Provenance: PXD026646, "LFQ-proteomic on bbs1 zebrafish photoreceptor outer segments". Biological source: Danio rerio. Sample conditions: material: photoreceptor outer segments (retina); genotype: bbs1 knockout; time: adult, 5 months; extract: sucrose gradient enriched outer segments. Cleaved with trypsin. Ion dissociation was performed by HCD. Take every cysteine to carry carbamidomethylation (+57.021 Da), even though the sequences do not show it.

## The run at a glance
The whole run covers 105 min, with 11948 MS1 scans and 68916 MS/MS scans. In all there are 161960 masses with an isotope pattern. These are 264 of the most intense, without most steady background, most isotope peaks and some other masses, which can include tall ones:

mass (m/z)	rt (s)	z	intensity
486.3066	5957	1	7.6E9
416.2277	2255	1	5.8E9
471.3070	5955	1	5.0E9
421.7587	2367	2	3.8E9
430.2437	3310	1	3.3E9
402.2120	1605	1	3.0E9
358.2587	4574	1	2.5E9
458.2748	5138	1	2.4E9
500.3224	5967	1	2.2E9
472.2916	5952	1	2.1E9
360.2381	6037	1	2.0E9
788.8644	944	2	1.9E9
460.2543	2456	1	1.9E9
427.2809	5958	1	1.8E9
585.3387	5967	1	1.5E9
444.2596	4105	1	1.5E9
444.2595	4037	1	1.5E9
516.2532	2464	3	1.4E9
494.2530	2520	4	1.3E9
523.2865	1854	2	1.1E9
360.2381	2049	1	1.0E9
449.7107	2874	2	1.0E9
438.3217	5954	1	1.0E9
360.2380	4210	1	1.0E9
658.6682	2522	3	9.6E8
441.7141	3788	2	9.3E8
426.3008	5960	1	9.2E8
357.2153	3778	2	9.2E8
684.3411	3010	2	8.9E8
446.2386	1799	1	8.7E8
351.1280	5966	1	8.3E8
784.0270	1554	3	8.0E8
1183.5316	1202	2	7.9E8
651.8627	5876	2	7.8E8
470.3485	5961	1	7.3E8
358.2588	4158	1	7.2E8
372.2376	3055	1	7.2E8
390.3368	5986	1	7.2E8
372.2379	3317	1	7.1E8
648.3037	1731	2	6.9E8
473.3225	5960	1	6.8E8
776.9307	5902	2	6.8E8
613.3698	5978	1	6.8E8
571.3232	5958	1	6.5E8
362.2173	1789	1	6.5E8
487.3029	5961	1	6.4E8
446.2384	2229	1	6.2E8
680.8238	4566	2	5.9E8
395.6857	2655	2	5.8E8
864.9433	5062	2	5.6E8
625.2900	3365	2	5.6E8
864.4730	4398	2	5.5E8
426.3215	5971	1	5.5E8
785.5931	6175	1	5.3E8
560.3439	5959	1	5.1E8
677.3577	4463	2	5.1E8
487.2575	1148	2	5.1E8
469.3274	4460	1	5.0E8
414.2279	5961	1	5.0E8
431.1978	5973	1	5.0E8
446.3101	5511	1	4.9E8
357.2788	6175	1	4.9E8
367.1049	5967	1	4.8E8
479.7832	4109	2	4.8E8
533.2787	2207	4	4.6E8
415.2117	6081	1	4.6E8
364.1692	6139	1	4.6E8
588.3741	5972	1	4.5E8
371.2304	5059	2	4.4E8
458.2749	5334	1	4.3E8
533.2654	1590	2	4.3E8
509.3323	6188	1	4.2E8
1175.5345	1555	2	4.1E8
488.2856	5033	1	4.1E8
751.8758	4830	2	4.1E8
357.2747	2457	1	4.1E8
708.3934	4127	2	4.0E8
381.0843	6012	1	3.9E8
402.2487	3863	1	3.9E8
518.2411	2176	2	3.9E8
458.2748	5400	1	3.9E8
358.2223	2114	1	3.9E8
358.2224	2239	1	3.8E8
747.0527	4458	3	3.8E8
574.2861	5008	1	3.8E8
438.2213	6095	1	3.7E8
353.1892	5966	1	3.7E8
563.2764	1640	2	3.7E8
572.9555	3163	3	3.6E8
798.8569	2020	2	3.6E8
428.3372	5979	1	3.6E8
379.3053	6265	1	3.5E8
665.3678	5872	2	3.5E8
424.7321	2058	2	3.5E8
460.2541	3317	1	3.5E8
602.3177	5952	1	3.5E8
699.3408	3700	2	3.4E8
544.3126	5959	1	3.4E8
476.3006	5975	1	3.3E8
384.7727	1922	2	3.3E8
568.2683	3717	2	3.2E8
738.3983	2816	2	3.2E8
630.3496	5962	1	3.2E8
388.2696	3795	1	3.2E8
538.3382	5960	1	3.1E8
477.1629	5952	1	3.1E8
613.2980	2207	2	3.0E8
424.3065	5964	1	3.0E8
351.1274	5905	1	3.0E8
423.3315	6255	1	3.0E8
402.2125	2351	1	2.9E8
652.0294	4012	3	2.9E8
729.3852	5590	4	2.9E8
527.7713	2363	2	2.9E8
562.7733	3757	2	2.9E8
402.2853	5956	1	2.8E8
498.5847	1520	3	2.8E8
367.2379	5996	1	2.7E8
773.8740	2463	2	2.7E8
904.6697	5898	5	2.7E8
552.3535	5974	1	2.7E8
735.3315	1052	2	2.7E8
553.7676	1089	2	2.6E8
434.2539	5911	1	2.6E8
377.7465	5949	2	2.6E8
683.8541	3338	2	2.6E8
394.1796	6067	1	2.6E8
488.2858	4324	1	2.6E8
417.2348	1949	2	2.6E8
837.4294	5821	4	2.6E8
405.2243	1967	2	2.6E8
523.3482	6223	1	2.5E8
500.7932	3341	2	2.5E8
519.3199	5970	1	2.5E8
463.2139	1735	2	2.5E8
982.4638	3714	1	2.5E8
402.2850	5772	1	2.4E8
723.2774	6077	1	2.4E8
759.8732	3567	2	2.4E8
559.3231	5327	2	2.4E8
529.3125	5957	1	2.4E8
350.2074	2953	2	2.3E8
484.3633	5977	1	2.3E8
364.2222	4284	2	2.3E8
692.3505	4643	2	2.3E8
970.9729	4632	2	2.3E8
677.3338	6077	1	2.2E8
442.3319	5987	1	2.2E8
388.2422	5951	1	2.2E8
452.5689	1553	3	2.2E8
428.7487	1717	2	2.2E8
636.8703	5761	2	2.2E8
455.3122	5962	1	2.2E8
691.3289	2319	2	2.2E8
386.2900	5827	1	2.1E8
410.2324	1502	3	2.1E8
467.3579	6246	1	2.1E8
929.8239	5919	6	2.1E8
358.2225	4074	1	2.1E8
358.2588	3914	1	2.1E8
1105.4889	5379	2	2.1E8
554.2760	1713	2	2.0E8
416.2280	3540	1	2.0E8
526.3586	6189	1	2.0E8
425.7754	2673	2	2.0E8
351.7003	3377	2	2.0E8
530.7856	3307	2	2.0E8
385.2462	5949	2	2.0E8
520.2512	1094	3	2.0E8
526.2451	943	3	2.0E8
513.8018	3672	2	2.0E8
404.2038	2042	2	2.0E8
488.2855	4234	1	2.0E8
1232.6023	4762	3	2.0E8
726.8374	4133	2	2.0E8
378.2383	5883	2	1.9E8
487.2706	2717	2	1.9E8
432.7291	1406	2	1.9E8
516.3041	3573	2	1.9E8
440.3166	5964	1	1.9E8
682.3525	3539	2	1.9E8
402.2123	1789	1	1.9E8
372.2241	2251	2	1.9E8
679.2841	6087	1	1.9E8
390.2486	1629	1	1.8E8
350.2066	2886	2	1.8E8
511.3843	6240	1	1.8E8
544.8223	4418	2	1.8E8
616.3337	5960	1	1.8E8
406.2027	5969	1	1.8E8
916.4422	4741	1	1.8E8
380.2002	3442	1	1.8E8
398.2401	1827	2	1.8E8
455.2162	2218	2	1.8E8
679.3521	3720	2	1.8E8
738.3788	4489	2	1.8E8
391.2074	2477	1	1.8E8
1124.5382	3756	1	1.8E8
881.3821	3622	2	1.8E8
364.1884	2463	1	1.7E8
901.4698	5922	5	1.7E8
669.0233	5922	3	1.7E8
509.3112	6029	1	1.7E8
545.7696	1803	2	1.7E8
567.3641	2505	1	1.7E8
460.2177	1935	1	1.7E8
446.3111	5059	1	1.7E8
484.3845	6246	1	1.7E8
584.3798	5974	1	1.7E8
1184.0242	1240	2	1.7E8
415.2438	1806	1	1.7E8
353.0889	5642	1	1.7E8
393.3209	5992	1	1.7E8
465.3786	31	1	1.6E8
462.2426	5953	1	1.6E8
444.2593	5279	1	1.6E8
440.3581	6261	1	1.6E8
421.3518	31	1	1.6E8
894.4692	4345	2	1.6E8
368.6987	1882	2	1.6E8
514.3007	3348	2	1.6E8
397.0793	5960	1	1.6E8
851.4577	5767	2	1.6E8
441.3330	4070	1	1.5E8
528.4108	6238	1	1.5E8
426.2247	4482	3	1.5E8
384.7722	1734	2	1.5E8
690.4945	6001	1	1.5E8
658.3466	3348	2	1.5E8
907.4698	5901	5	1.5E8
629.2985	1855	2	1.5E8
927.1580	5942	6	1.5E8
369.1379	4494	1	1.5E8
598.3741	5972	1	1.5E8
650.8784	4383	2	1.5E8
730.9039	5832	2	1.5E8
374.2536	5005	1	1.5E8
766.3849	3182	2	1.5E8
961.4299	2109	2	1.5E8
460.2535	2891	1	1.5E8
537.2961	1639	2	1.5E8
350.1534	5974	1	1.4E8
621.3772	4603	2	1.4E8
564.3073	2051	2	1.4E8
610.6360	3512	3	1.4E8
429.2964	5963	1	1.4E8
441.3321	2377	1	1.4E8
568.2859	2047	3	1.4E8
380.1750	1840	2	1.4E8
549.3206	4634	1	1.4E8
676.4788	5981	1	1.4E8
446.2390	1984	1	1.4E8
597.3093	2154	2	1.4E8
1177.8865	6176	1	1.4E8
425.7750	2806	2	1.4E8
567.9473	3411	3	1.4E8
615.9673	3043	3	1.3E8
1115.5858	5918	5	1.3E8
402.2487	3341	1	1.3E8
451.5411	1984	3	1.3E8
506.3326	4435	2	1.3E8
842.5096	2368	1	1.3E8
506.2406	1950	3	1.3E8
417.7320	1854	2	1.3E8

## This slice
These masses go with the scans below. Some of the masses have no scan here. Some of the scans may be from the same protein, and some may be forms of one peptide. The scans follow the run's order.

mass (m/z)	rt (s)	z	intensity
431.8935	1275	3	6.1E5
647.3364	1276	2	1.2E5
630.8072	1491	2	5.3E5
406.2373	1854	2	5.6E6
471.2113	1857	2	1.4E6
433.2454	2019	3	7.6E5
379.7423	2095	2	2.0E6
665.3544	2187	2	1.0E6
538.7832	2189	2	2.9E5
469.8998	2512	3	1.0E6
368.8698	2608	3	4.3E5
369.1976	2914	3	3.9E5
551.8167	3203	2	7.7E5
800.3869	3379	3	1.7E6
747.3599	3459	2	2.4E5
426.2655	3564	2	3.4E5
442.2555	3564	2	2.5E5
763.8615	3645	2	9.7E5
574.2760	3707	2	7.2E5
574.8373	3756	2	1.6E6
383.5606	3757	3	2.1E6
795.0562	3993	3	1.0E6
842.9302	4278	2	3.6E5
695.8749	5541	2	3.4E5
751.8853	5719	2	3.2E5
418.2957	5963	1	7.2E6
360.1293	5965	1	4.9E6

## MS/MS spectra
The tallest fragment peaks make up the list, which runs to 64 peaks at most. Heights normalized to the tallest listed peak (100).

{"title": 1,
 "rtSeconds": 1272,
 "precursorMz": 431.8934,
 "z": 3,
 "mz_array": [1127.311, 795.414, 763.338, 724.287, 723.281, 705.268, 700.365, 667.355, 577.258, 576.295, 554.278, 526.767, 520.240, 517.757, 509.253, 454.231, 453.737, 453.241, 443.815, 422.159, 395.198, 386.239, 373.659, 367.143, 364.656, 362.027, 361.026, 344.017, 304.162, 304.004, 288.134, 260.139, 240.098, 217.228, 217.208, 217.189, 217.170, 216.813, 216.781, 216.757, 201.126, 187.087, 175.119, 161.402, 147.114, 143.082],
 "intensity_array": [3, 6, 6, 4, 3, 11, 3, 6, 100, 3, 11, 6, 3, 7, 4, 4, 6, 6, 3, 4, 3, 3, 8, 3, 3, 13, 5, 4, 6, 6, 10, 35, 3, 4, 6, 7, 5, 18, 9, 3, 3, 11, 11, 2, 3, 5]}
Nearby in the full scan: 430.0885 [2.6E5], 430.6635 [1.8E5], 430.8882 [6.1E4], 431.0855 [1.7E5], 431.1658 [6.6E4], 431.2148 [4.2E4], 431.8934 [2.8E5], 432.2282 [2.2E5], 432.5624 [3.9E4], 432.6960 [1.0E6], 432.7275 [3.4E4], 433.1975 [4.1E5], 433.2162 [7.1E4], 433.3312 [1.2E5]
Matched peaks: 175.119 = y1 +R, 554.278 = y4 +QNH, 667.355 = y5 +I, 795.414 = y6 +Q, 526.767 = y8++ +EQ, 576.295 = y9++ +V, 143.082 = b2 +AA, 453.737 = y7-NH3++, 517.757 = y8-H2O++
Candidates:
- AAVEQQIQNHR	99%
Protein: Kinesin-like protein (kif5bb, A0A0R4IRM1)

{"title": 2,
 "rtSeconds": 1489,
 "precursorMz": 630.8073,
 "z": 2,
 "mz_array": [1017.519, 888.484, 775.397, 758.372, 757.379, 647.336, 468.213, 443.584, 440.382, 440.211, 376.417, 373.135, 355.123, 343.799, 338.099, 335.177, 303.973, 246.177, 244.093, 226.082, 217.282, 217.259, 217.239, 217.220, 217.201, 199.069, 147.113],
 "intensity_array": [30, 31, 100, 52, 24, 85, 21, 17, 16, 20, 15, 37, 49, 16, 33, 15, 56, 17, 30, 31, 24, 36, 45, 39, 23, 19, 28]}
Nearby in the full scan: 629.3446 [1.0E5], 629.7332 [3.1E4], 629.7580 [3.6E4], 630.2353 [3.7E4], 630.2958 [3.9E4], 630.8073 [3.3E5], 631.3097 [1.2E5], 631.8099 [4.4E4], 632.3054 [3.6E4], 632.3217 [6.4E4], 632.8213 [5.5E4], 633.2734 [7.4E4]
Matched peaks: 147.113 = y1 +K, 647.336 = y6, 775.397 = y7 +Q, 888.484 = y8 +I, 1017.519 = y9 +E, 244.093 = b2 +EN, 373.135 = b3 +E, 757.379 = y7-H2O, 758.372 = y7-NH3, 226.082 = b2-H2O, 355.123 = b3-H2O, 468.213 = b4-H2O
Candidates:
- ENEIQSANEVK	99%
Protein: Kinesin-like protein (kif5bb, A0A0R4IRM1)

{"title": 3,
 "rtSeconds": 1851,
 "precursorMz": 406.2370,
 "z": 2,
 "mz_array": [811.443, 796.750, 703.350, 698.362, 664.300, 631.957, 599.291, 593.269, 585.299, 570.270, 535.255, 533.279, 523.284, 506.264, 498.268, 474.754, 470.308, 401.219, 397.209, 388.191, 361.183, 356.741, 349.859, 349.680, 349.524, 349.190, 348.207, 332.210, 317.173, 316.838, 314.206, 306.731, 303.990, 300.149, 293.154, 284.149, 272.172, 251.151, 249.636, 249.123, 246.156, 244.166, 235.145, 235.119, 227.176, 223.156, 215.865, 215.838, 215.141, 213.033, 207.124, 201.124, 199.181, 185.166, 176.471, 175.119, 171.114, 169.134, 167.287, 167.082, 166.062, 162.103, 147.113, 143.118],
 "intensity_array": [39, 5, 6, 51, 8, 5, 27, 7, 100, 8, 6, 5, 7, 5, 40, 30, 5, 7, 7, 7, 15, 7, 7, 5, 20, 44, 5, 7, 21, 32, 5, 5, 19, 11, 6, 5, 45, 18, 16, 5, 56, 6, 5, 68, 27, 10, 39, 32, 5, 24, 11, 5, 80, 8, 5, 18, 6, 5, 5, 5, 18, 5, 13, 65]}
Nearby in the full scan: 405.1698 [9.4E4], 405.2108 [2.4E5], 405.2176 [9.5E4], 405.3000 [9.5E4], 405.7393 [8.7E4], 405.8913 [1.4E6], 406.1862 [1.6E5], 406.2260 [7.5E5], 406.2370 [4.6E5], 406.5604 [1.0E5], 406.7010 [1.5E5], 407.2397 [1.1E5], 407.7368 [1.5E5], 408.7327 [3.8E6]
Matched peaks: 175.119 = y1 +R, 272.172 = y2 +P, 401.219 = y3 +E, 498.268 = y4 +P, 249.636 = y4++, 585.299 = y5 +S, 293.154 = y5++, 227.176 = b2 +LL, 314.206 = b3 +S, 284.149 = y5-H2O++, 199.181 = a2
Candidates:
- LLSPEPR	95%
Protein: Methylmalonyl-CoA epimerase, mitochondrial (mcee, Q502B7)
Probably co-isolated: GIPHLVTHDAR/3 at m/z 405.89, with 171.114 = b2, 246.156 = y2, 361.183 = y3, 599.291 = y5, 698.362 = y6, 811.443 = y7

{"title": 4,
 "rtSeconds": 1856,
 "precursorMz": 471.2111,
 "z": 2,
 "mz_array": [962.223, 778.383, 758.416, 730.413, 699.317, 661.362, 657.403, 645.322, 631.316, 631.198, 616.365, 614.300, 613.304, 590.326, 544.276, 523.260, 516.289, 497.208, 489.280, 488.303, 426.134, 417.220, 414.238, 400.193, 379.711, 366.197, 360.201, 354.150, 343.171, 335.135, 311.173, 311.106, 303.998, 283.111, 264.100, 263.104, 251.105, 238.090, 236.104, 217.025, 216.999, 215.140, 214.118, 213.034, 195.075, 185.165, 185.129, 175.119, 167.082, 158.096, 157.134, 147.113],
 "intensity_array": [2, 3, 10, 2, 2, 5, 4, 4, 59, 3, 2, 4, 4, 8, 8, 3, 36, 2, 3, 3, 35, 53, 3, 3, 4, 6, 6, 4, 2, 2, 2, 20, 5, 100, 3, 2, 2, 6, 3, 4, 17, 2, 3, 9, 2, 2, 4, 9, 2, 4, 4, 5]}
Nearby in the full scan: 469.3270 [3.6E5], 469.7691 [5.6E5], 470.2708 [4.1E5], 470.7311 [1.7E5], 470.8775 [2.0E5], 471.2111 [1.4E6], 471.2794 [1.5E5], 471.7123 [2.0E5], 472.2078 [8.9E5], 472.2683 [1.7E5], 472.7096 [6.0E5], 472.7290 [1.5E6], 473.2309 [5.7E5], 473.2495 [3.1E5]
Matched peaks: 175.119 = y1 +R, 360.201 = y3 +GQ, 417.220 = y4 +G, 516.289 = y5 +V, 631.316 = y6 +D, 311.106 = b2 +M[+15.9949]Y, 426.134 = b3 +D, 343.171 = y3-NH3, 400.193 = y4-NH3, 613.304 = y6-H2O, 283.111 = a2, 214.118 = internal VGG
Candidates:
- M[+15.9949]YDVGGQR	99%
Protein: Guanine nucleotide binding protein (G protein) alpha v1 (gnav1, B0V3V7)

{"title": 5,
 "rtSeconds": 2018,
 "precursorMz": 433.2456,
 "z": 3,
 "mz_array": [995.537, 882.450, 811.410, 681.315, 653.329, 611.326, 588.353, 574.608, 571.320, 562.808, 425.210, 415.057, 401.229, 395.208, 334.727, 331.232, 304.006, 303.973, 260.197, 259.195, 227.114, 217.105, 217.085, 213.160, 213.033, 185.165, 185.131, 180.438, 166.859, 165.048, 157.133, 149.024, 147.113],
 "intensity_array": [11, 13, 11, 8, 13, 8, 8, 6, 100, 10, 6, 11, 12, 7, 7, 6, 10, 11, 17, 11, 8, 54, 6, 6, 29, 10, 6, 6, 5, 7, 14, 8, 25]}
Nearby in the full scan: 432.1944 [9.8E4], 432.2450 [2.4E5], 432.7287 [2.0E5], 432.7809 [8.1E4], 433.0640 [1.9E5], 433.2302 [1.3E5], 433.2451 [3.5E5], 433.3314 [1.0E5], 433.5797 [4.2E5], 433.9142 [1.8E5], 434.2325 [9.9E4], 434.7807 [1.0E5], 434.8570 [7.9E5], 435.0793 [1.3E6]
Matched peaks: 147.113 = y1 +K, 260.197 = y2 +L, 331.232 = y3 +A, 401.229 = y7++, 571.320 = y10++ +SRP, 611.326 = b6, 562.808 = y10-NH3++
Candidates:
- GVSRPNVQEALK	99%
Protein: 28S ribosomal protein S36, mitochondrial (kgd4, A8WHV7)

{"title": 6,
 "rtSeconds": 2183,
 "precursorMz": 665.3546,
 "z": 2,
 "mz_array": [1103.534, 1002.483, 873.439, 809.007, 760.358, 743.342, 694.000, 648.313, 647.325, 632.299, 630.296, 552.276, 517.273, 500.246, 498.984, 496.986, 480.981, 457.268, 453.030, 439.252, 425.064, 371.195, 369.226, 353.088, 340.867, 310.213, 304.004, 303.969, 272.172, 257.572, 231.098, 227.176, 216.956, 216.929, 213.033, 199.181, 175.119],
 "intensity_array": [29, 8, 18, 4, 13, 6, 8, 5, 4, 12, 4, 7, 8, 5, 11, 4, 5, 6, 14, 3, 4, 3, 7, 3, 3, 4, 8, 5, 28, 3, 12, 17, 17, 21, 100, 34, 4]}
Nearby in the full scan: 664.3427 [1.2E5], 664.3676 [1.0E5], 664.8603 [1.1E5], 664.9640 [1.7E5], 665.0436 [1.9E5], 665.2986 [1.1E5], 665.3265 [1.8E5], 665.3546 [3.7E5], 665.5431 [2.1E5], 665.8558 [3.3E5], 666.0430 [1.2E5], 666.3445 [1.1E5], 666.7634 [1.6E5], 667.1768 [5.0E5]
Matched peaks: 517.273 = y4, 632.299 = y5 +D, 760.358 = y6 +Q, 873.439 = y7 +L, 1002.483 = y8 +E, 1103.534 = y9 +T, 552.276 = y9++, 227.176 = b2 +LI, 457.268 = b4 +TE, 500.246 = y4-NH3, 310.213 = b3-H2O, 439.252 = b4-H2O, 199.181 = a2, 371.195 = internal ELQ
Candidates:
- LITELQDQNQK	99%
Protein: Kinesin-like protein (kif5bb, A0A0R4IRM1)

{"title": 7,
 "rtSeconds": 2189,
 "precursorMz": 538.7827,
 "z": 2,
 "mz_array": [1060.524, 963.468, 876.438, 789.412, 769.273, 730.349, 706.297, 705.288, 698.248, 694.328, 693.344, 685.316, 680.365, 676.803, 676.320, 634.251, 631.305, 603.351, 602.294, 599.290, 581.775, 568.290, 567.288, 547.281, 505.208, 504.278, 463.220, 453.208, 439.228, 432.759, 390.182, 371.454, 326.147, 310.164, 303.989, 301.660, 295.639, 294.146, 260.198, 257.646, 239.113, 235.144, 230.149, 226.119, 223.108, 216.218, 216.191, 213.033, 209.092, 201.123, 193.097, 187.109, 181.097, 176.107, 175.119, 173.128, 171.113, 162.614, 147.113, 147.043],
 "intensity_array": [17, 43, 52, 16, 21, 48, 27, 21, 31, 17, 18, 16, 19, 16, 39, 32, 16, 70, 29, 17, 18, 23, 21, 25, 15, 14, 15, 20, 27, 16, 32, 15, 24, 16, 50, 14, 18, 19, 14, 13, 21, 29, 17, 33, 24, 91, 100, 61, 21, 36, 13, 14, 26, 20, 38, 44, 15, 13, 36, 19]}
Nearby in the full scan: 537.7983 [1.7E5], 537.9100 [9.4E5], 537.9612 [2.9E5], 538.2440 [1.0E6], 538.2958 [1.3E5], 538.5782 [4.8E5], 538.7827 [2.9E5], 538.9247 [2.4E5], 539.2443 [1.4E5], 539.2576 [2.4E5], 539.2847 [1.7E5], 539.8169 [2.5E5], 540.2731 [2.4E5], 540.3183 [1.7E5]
Matched peaks: 175.119 = y1 +R, 547.281 = y5, 676.320 = y6 +E, 789.412 = y7 +L, 876.438 = y8 +S, 963.468 = y9 +S, 201.123 = b2 +IS, 173.128 = a2
Candidates:
- ISSLEADVSR	95%
Protein: ELKS/RAB6-interacting/CAST family member 1a (erc1a, A0A0R4IEU4)

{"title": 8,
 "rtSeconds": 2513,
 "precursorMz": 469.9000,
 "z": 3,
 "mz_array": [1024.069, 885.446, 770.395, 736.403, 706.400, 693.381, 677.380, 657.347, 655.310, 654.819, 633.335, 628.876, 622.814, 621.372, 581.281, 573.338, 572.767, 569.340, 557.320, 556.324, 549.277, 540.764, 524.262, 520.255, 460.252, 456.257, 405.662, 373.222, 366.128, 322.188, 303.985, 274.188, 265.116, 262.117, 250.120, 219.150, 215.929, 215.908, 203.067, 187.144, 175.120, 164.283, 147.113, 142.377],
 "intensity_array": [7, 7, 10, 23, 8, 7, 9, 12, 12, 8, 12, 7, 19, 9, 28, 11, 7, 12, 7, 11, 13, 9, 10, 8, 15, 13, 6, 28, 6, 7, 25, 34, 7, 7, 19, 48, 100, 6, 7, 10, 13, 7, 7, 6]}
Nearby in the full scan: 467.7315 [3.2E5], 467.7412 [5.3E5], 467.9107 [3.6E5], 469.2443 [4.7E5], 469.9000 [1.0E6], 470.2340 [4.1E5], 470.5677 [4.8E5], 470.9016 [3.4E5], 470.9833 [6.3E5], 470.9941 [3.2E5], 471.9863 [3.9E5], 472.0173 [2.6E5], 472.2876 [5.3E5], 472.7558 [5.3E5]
Matched peaks: 175.120 = y1 +R, 373.222 = y3 +PT, 520.255 = y4 +M[+15.9949], 633.335 = y5 +L, 770.395 = y6 +H, 524.262 = y8++ +YN, 581.281 = y9++ +N, 654.819 = y10++ +F, 456.257 = y4-CH4SO, 569.340 = y5-CH4SO, 706.400 = y6-CH4SO, 549.277 = y9-CH4SO++, 572.767 = y9-NH3++, 622.814 = y10-CH4SO++, 219.150 = a2
Candidates:
- VFNYNHLM[+15.9949]PTR	99%
Protein: Large ribosomal subunit protein eL27 (rpl27, Q7ZV82)

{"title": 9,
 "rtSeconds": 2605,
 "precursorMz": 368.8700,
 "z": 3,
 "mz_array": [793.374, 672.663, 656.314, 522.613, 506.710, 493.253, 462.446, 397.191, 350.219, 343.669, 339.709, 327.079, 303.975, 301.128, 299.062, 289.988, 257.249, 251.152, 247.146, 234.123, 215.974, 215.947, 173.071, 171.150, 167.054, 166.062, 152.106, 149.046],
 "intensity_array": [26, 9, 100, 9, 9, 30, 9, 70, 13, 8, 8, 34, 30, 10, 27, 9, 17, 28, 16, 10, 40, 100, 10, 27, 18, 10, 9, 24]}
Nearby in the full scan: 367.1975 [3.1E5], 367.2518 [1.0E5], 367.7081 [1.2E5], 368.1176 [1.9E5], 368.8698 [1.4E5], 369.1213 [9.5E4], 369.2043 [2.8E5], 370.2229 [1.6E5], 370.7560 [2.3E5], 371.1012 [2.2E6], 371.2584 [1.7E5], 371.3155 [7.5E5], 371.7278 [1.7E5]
Matched peaks: 493.253 = y4, 656.314 = y5 +Y, 793.374 = y6 +H, 397.191 = y6++, 171.150 = a2, 350.219 = internal VLH
Candidates:
- VVLHYFNGR	90%
Protein: Glutathione S-transferase (gsta.2, A0AB12YWX5)

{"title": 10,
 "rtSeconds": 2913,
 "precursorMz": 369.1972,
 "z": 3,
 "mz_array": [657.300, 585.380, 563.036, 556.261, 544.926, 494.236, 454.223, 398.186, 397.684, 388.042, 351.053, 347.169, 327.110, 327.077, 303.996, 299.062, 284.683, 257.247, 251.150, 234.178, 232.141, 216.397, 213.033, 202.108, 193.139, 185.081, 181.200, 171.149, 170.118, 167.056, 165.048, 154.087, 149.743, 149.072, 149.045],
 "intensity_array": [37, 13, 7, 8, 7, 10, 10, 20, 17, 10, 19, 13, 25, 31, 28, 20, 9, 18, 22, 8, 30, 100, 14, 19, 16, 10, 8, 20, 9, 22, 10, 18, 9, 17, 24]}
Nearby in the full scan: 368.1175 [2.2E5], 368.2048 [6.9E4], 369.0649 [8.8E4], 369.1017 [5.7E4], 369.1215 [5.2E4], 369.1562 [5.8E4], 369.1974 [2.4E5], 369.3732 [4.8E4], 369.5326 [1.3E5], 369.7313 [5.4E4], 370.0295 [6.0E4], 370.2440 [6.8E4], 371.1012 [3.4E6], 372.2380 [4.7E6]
Relative to scan 9, the neutral mass is about 0.98 Da heavier. Shifted by that mass, divided by the ion's charge: scan 9's y4 to 494.236, y5 to 657.300, y6++ to 397.684.
Matched peaks: 232.141 = y2 +GR, 347.169 = y3 +N[+0.9840], 494.236 = y4 +F, 657.300 = y5 +Y, 397.684 = y6++ +H, 454.223 = y7++ +L, 171.149 = a2
Candidates:
- VVLHYFN[+0.9840]GR	99%
Protein: Glutathione S-transferase (gsta.2, A0AB12YWX5)

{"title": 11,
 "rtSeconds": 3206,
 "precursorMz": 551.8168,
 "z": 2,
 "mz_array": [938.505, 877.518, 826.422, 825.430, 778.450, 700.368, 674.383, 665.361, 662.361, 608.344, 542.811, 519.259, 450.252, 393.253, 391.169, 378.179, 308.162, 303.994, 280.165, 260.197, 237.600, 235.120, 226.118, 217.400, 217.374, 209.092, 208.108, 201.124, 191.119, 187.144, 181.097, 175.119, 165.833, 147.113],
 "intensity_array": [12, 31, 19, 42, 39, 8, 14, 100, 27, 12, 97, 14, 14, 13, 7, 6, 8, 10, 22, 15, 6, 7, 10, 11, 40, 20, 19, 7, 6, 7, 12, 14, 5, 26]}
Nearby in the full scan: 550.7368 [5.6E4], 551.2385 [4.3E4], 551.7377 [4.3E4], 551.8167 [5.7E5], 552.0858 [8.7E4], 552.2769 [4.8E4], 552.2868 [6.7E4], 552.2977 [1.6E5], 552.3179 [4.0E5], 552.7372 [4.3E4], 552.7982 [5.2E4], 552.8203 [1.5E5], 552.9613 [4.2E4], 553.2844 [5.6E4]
Matched peaks: 147.113 = y1 +K, 260.197 = y2 +I, 608.344 = y5 +ANY, 665.361 = y6 +G, 778.450 = y7 +L, 877.518 = y8 +V, 226.118 = b2 +QP, 208.108 = b2-H2O, 209.092 = b2-NH3, 308.162 = b3-NH3, 662.361 = b7-H2O, 825.430 = b8-H2O, 826.422 = b8-NH3, 938.505 = b9-H2O, 542.811 = precursor-H2O++
Candidates:
- QPVLGANYIK	99%
Protein: WW domain-binding protein 2 (wbp2, F1QJX3)

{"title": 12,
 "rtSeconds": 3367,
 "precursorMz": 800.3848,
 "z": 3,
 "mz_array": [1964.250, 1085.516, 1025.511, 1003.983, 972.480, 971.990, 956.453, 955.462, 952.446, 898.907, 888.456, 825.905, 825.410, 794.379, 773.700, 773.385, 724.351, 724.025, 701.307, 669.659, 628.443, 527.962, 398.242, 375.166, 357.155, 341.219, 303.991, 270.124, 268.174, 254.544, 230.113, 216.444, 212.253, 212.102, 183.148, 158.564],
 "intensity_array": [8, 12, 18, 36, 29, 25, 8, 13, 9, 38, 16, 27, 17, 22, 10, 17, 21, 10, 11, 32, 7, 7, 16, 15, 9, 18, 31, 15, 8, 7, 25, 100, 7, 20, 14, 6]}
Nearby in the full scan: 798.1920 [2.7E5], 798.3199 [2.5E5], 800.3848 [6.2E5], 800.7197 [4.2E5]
Matched peaks: 341.219 = y3 +PPK, 398.242 = y4 +G, 888.456 = y8, 1025.511 = y9 +H, 825.410 = y15++, 898.907 = y16++ +M[+15.9949], 955.462 = y17++ +I, 1003.983 = y18++ +P, 669.659 = y18+++, 1085.516 = y19++ +Y, 230.113 = b2 +QT, 971.990 = y18-CH4SO++, 212.102 = b2-H2O, 375.166 = b3-H2O, 794.379 = precursor-H2O+++, 825.905 = y15++ M+1
Candidates:
- QTYPIM[+15.9949]GENNPLHNNVYGPPK	90%
Protein: Glutamate receptor, ionotropic, N-methyl D-aspartate-associated protein 1a (Glutamate binding) (grinaa, Q1ECY6)

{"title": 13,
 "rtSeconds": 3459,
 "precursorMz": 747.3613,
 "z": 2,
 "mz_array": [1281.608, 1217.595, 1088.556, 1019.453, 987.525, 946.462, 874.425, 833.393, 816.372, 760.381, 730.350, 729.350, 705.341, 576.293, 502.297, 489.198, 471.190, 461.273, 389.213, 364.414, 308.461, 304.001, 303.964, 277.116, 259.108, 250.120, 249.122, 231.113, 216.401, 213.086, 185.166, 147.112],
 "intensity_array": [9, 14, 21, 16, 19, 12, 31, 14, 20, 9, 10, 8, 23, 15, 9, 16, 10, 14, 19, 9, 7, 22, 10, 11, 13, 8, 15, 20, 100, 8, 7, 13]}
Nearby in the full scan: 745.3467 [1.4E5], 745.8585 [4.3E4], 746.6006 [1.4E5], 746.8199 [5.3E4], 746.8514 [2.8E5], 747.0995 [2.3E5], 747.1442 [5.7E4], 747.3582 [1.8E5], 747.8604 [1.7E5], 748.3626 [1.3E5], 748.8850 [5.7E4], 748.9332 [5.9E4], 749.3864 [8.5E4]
Matched peaks: 147.112 = y1 +K, 389.213 = y3 +NQ, 502.297 = y4 +L, 760.381 = y6 +EE, 874.425 = y7 +N, 1088.556 = y9 +TL, 1217.595 = y10 +E, 277.116 = b2 +EF, 259.108 = b2-H2O, 489.198 = b4-H2O, 249.122 = a2
Candidates:
- EFETLNEELNQK	99%
Protein: Kinesin-like protein (kif5bb, A0A0R4IRM1)

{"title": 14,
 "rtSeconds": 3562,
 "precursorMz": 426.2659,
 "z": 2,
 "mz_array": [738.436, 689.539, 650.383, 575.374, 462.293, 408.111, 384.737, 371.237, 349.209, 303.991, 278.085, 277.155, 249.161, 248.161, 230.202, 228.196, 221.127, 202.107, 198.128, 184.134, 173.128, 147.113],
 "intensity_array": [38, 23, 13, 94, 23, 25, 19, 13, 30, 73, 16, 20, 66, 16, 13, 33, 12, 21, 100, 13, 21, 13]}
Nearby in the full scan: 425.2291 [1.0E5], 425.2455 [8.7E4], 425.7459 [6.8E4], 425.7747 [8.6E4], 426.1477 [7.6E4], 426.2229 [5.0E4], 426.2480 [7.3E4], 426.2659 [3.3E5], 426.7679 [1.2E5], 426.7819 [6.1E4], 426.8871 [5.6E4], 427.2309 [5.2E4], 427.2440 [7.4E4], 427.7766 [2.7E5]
Matched peaks: 147.113 = y1 +K, 248.161 = y2 +T, 349.209 = y3 +T, 462.293 = y4 +L, 575.374 = y5 +L, 738.436 = y6 +Y, 277.155 = b2 +LY, 249.161 = a2
Candidates:
- LYLLTTK	99%
Protein: Probable thiopurine S-methyltransferase (tpmt, Q504A5)

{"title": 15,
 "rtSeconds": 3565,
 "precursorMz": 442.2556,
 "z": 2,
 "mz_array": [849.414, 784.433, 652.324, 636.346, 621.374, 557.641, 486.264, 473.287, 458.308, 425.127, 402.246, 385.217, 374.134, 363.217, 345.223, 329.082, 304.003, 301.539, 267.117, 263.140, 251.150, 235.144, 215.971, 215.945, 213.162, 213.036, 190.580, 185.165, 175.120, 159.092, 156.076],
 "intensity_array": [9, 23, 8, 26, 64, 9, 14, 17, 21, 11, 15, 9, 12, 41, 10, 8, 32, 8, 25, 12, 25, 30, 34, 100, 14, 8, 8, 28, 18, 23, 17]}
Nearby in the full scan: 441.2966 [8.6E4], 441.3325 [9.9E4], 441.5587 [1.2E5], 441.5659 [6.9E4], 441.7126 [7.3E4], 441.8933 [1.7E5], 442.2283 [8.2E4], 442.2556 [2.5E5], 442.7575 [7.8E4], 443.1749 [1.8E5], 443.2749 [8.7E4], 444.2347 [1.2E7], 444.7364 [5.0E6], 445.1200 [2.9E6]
Matched peaks: 175.120 = y1 +R, 345.223 = y3 +GL, 458.308 = y4 +I, 621.374 = y5 +Y, 784.433 = y6 +Y, 263.140 = b2 +VY, 235.144 = a2
Candidates:
- VYYIGLR	99%
Protein: PITH domain-containing protein 1 (pithd1, Q6NYX8)

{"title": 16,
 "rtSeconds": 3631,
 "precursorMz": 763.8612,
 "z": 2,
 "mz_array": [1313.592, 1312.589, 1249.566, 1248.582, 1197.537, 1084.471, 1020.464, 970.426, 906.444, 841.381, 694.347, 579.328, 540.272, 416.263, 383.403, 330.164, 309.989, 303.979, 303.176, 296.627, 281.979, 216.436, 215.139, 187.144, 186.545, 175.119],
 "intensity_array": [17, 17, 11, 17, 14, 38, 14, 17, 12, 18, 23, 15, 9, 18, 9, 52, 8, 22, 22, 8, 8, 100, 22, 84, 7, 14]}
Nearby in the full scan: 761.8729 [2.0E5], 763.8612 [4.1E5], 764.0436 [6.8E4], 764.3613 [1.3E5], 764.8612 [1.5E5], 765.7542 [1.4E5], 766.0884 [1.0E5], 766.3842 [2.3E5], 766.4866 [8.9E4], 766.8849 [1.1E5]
Matched peaks: 175.119 = y1 +R, 303.176 = y2 +Q, 416.263 = y3 +I, 579.328 = y4 +Y, 694.347 = y5 +D, 841.381 = y6 +M[+15.9949], 970.426 = y7 +E, 1084.471 = y8 +N, 1197.537 = y9 +L, 1312.589 = y10 +D, 215.139 = b2 +TL, 330.164 = b3 +D, 1248.582 = y10-CH4SO, 540.272 = b5-NH3, 187.144 = a2, 1313.592 = y10 M+1
Candidates:
- TLDLNEM[+15.9949]DYIQR	99%
Protein: 28S ribosomal protein S36, mitochondrial (kgd4, A8WHV7)

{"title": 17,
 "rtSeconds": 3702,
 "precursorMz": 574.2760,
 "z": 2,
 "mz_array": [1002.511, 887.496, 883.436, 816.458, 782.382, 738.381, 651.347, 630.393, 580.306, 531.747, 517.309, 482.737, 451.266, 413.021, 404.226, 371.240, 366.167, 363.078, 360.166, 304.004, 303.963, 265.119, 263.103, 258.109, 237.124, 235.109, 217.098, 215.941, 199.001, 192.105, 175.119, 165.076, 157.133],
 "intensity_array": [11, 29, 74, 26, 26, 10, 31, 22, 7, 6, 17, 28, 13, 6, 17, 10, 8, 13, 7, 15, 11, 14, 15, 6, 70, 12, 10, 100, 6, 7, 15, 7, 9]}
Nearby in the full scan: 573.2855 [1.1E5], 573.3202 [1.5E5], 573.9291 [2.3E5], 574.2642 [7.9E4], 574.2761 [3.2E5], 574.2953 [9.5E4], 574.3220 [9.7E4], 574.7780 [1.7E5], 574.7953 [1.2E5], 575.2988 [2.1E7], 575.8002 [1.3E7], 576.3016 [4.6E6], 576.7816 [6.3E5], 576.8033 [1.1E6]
Matched peaks: 175.119 = y1 +R, 451.266 = y3 +YL, 580.306 = y4 +E, 651.347 = y5 +A, 782.382 = y6 +M, 883.436 = y7 +T, 265.119 = b2 +TY, 366.167 = b3 +T, 237.124 = a2
Candidates:
- TYTMAEYLR	99%
Protein: Profilin (pfn2b, Q802D5)

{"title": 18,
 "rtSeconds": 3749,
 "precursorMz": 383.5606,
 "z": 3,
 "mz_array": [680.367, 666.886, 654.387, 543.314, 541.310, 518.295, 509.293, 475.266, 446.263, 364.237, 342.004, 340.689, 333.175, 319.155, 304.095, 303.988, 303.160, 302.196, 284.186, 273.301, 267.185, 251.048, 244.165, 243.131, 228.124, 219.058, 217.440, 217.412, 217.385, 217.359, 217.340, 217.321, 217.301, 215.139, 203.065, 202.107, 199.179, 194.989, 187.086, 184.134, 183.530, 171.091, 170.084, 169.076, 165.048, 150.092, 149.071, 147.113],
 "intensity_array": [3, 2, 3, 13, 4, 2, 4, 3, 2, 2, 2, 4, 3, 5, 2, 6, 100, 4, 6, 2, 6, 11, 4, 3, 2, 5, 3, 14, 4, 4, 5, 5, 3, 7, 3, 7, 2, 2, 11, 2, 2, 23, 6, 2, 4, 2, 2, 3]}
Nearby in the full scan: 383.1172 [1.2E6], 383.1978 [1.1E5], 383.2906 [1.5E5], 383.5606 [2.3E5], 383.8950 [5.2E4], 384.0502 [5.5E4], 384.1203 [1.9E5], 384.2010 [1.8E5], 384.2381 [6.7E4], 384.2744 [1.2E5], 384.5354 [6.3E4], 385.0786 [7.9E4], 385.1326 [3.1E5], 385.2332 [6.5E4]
Matched peaks: 147.113 = y1 +K, 333.175 = y3 +GE, 446.263 = y4 +L, 543.314 = y5 +P, 680.367 = y6 +H, 340.689 = y6++, 518.295 = y9++ +ELL, 243.131 = b2 +LE, 509.293 = y9-H2O++, 215.139 = a2
Candidates:
- LELLHPLGEK	90%
Protein: Methylmalonyl-CoA epimerase, mitochondrial (mcee, Q502B7)

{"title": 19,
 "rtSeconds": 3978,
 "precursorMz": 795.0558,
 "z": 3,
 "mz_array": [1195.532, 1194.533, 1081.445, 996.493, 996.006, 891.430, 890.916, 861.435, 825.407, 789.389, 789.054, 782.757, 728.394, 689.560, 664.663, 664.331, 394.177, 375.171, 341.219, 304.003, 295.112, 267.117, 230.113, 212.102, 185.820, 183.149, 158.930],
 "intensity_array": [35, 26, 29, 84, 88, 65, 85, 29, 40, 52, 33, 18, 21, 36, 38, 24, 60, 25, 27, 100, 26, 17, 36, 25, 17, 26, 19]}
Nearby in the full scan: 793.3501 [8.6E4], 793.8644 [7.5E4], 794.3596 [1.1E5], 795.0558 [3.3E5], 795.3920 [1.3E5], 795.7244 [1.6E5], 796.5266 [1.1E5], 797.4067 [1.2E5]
Relative to scan 12, the neutral mass is about 15.99 Da lighter. Shared peaks include scan 12's b2, y3 and y15++. Moved by the same mass, divided by the ion's charge: scan 12's y16++ to 890.916, y18++ to 996.006, y18+++ to 664.331.
Matched peaks: 341.219 = y3 +PPK, 825.407 = y15++, 890.916 = y16++ +M, 996.006 = y18++ +PI, 664.331 = y18+++, 230.113 = b2 +QT, 212.102 = b2-H2O, 375.171 = b3-H2O, 789.054 = precursor-H2O+++, 789.389 = precursor-NH3+++, 664.663 = y18+++ M+1
Candidates:
- QTYPIMGENNPLHNNVYGPPK	90%
Protein: Glutamate receptor, ionotropic, N-methyl D-aspartate-associated protein 1a (Glutamate binding) (grinaa, Q1ECY6)

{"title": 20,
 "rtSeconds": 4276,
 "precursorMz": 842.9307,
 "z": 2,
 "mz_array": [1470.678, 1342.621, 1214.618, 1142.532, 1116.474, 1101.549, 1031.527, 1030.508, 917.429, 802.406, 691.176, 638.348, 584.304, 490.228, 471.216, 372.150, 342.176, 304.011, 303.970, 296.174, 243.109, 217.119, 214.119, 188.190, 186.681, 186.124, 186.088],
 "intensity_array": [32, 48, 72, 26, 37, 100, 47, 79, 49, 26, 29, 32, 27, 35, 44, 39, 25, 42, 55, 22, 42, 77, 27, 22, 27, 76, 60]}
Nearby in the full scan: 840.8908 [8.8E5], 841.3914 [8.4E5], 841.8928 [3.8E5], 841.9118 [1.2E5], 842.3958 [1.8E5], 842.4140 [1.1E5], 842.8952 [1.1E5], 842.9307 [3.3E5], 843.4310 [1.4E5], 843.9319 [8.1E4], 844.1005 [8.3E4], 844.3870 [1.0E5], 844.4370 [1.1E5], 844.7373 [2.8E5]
Matched peaks: 490.228 = y4, 802.406 = y7 +NVV, 917.429 = y8 +D, 1030.508 = y9 +L, 1101.549 = y10 +A, 1214.618 = y11 +L, 186.088 = b2 +AN, 372.150 = b4 +AD, 471.216 = b5 +V, 584.304 = b6 +L, 186.124 = internal NV-CO, 214.119 = internal NV
Candidates:
- ANADVLALDNVVNNDK	99%
Protein: Kinesin-like protein (kif5bb, A0A0R4IRM1)

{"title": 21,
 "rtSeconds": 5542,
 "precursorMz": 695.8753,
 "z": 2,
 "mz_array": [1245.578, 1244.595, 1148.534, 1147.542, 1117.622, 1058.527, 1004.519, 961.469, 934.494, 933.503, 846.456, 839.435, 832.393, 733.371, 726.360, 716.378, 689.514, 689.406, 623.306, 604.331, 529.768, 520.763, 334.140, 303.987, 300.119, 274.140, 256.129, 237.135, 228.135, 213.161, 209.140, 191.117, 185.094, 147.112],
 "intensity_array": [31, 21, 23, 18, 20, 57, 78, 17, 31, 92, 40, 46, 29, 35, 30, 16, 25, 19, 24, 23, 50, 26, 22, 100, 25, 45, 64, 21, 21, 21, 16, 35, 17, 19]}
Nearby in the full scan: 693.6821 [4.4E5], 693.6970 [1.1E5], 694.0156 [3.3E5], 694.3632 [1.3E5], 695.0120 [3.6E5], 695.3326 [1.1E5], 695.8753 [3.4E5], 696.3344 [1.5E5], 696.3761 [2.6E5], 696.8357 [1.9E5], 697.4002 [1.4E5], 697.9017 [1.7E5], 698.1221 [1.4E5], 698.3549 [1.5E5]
Matched peaks: 147.112 = y1 +K, 604.331 = y5, 733.371 = y6 +E, 846.456 = y7 +I, 1004.519 = y9 +AS, 1117.622 = y10 +L, 274.140 = b3 +SSV, 256.129 = b3-H2O
Candidates:
- SSVLASIESELQK	99%
Protein: Kinesin-like protein (kif5bb, A0A0R4IRM1)
Probably co-isolated: HVINFDLPSDIEEYVHR/3 at m/z 695.01, with 237.135 = b2, 726.360 = b6, 832.393 = y6, 839.435 = b7, 1147.542 = y9, 1244.595 = y10

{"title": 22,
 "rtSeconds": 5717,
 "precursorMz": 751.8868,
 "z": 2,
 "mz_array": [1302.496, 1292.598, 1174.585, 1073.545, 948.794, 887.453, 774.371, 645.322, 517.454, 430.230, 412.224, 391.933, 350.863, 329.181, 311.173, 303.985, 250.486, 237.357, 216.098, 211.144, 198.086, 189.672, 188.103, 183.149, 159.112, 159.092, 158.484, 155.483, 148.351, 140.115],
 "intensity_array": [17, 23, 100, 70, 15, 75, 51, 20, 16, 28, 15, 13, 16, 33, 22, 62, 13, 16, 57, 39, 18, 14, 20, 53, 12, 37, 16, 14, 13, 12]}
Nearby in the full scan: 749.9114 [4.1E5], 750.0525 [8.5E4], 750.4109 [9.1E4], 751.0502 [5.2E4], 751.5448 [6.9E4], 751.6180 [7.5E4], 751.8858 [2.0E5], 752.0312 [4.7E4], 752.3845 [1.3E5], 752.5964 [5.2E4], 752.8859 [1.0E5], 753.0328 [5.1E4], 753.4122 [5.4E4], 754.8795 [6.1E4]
Matched peaks: 645.322 = y5, 774.371 = y6 +E, 887.453 = y7 +L, 1073.545 = y8 +W, 1174.585 = y9 +T, 216.098 = b2 +NT, 329.181 = b3 +I, 430.230 = b4 +T, 198.086 = b2-H2O, 311.173 = b3-H2O, 412.224 = b4-H2O, 188.103 = a2, 159.092 = imm(W)
Candidates:
- NTITWLENELNR	99%
Protein: Kinesin-like protein (kif5bb, A0A0R4IRM1)

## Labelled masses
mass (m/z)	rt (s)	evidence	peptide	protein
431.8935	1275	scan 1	AAVEQQIQNHR	kif5bb
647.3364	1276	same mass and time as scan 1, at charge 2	AAVEQQIQNHR	kif5bb
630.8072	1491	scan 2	ENEIQSANEVK	kif5bb
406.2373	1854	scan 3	LLSPEPR	mcee
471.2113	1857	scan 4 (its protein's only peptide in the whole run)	M[+15.9949]YDVGGQR	gnav1 (rests on one peptide)
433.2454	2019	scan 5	GVSRPNVQEALK	kgd4
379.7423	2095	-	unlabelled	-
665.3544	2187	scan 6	LITELQDQNQK	kif5bb
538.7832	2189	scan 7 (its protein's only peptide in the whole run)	ISSLEADVSR	erc1a (rests on one peptide)
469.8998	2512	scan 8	VFNYNHLM[+15.9949]PTR	rpl27
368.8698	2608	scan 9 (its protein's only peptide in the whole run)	VVLHYFNGR	gsta.2 (rests on one peptide)
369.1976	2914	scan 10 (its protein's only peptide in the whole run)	VVLHYFN[+0.9840]GR	gsta.2 (rests on one peptide)
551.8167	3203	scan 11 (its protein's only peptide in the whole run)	QPVLGANYIK	wbp2 (rests on one peptide)
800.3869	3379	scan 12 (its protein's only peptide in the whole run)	QTYPIM[+15.9949]GENNPLHNNVYGPPK	grinaa (rests on one peptide)
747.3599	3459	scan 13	EFETLNEELNQK	kif5bb
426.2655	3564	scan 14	LYLLTTK	tpmt
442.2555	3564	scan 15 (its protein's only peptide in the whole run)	VYYIGLR	pithd1 (rests on one peptide)
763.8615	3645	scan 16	TLDLNEM[+15.9949]DYIQR	kgd4
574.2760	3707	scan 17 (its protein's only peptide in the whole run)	TYTMAEYLR	pfn2b (rests on one peptide)
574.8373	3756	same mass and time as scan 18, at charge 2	LELLHPLGEK	mcee
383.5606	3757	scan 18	LELLHPLGEK	mcee
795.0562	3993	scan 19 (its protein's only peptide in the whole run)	QTYPIMGENNPLHNNVYGPPK	grinaa (rests on one peptide)
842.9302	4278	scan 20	ANADVLALDNVVNNDK	kif5bb
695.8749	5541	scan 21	SSVLASIESELQK	kif5bb
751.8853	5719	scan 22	NTITWLENELNR	kif5bb
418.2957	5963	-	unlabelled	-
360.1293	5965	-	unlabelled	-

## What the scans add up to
- Scans 1, 2, 6, 13, 20, 21 and 22: 7 peptides of Kinesin-like protein (kif5bb, A0A0R4IRM1). These scans cover residues 356-367, 385-400, 514-538, 684-705 and 725-735 of its 959 residues.
- Scans 3 and 18: 2 peptides of Methylmalonyl-CoA epimerase, mitochondrial (mcee, Q502B7). These scans cover residues 95-104 and 143-149 of its 175 residues.
- Scans 5 and 16: 2 peptides of 28S ribosomal protein S36, mitochondrial (kgd4, A8WHV7). These scans cover residues 33-44 and 98-109 of its 113 residues.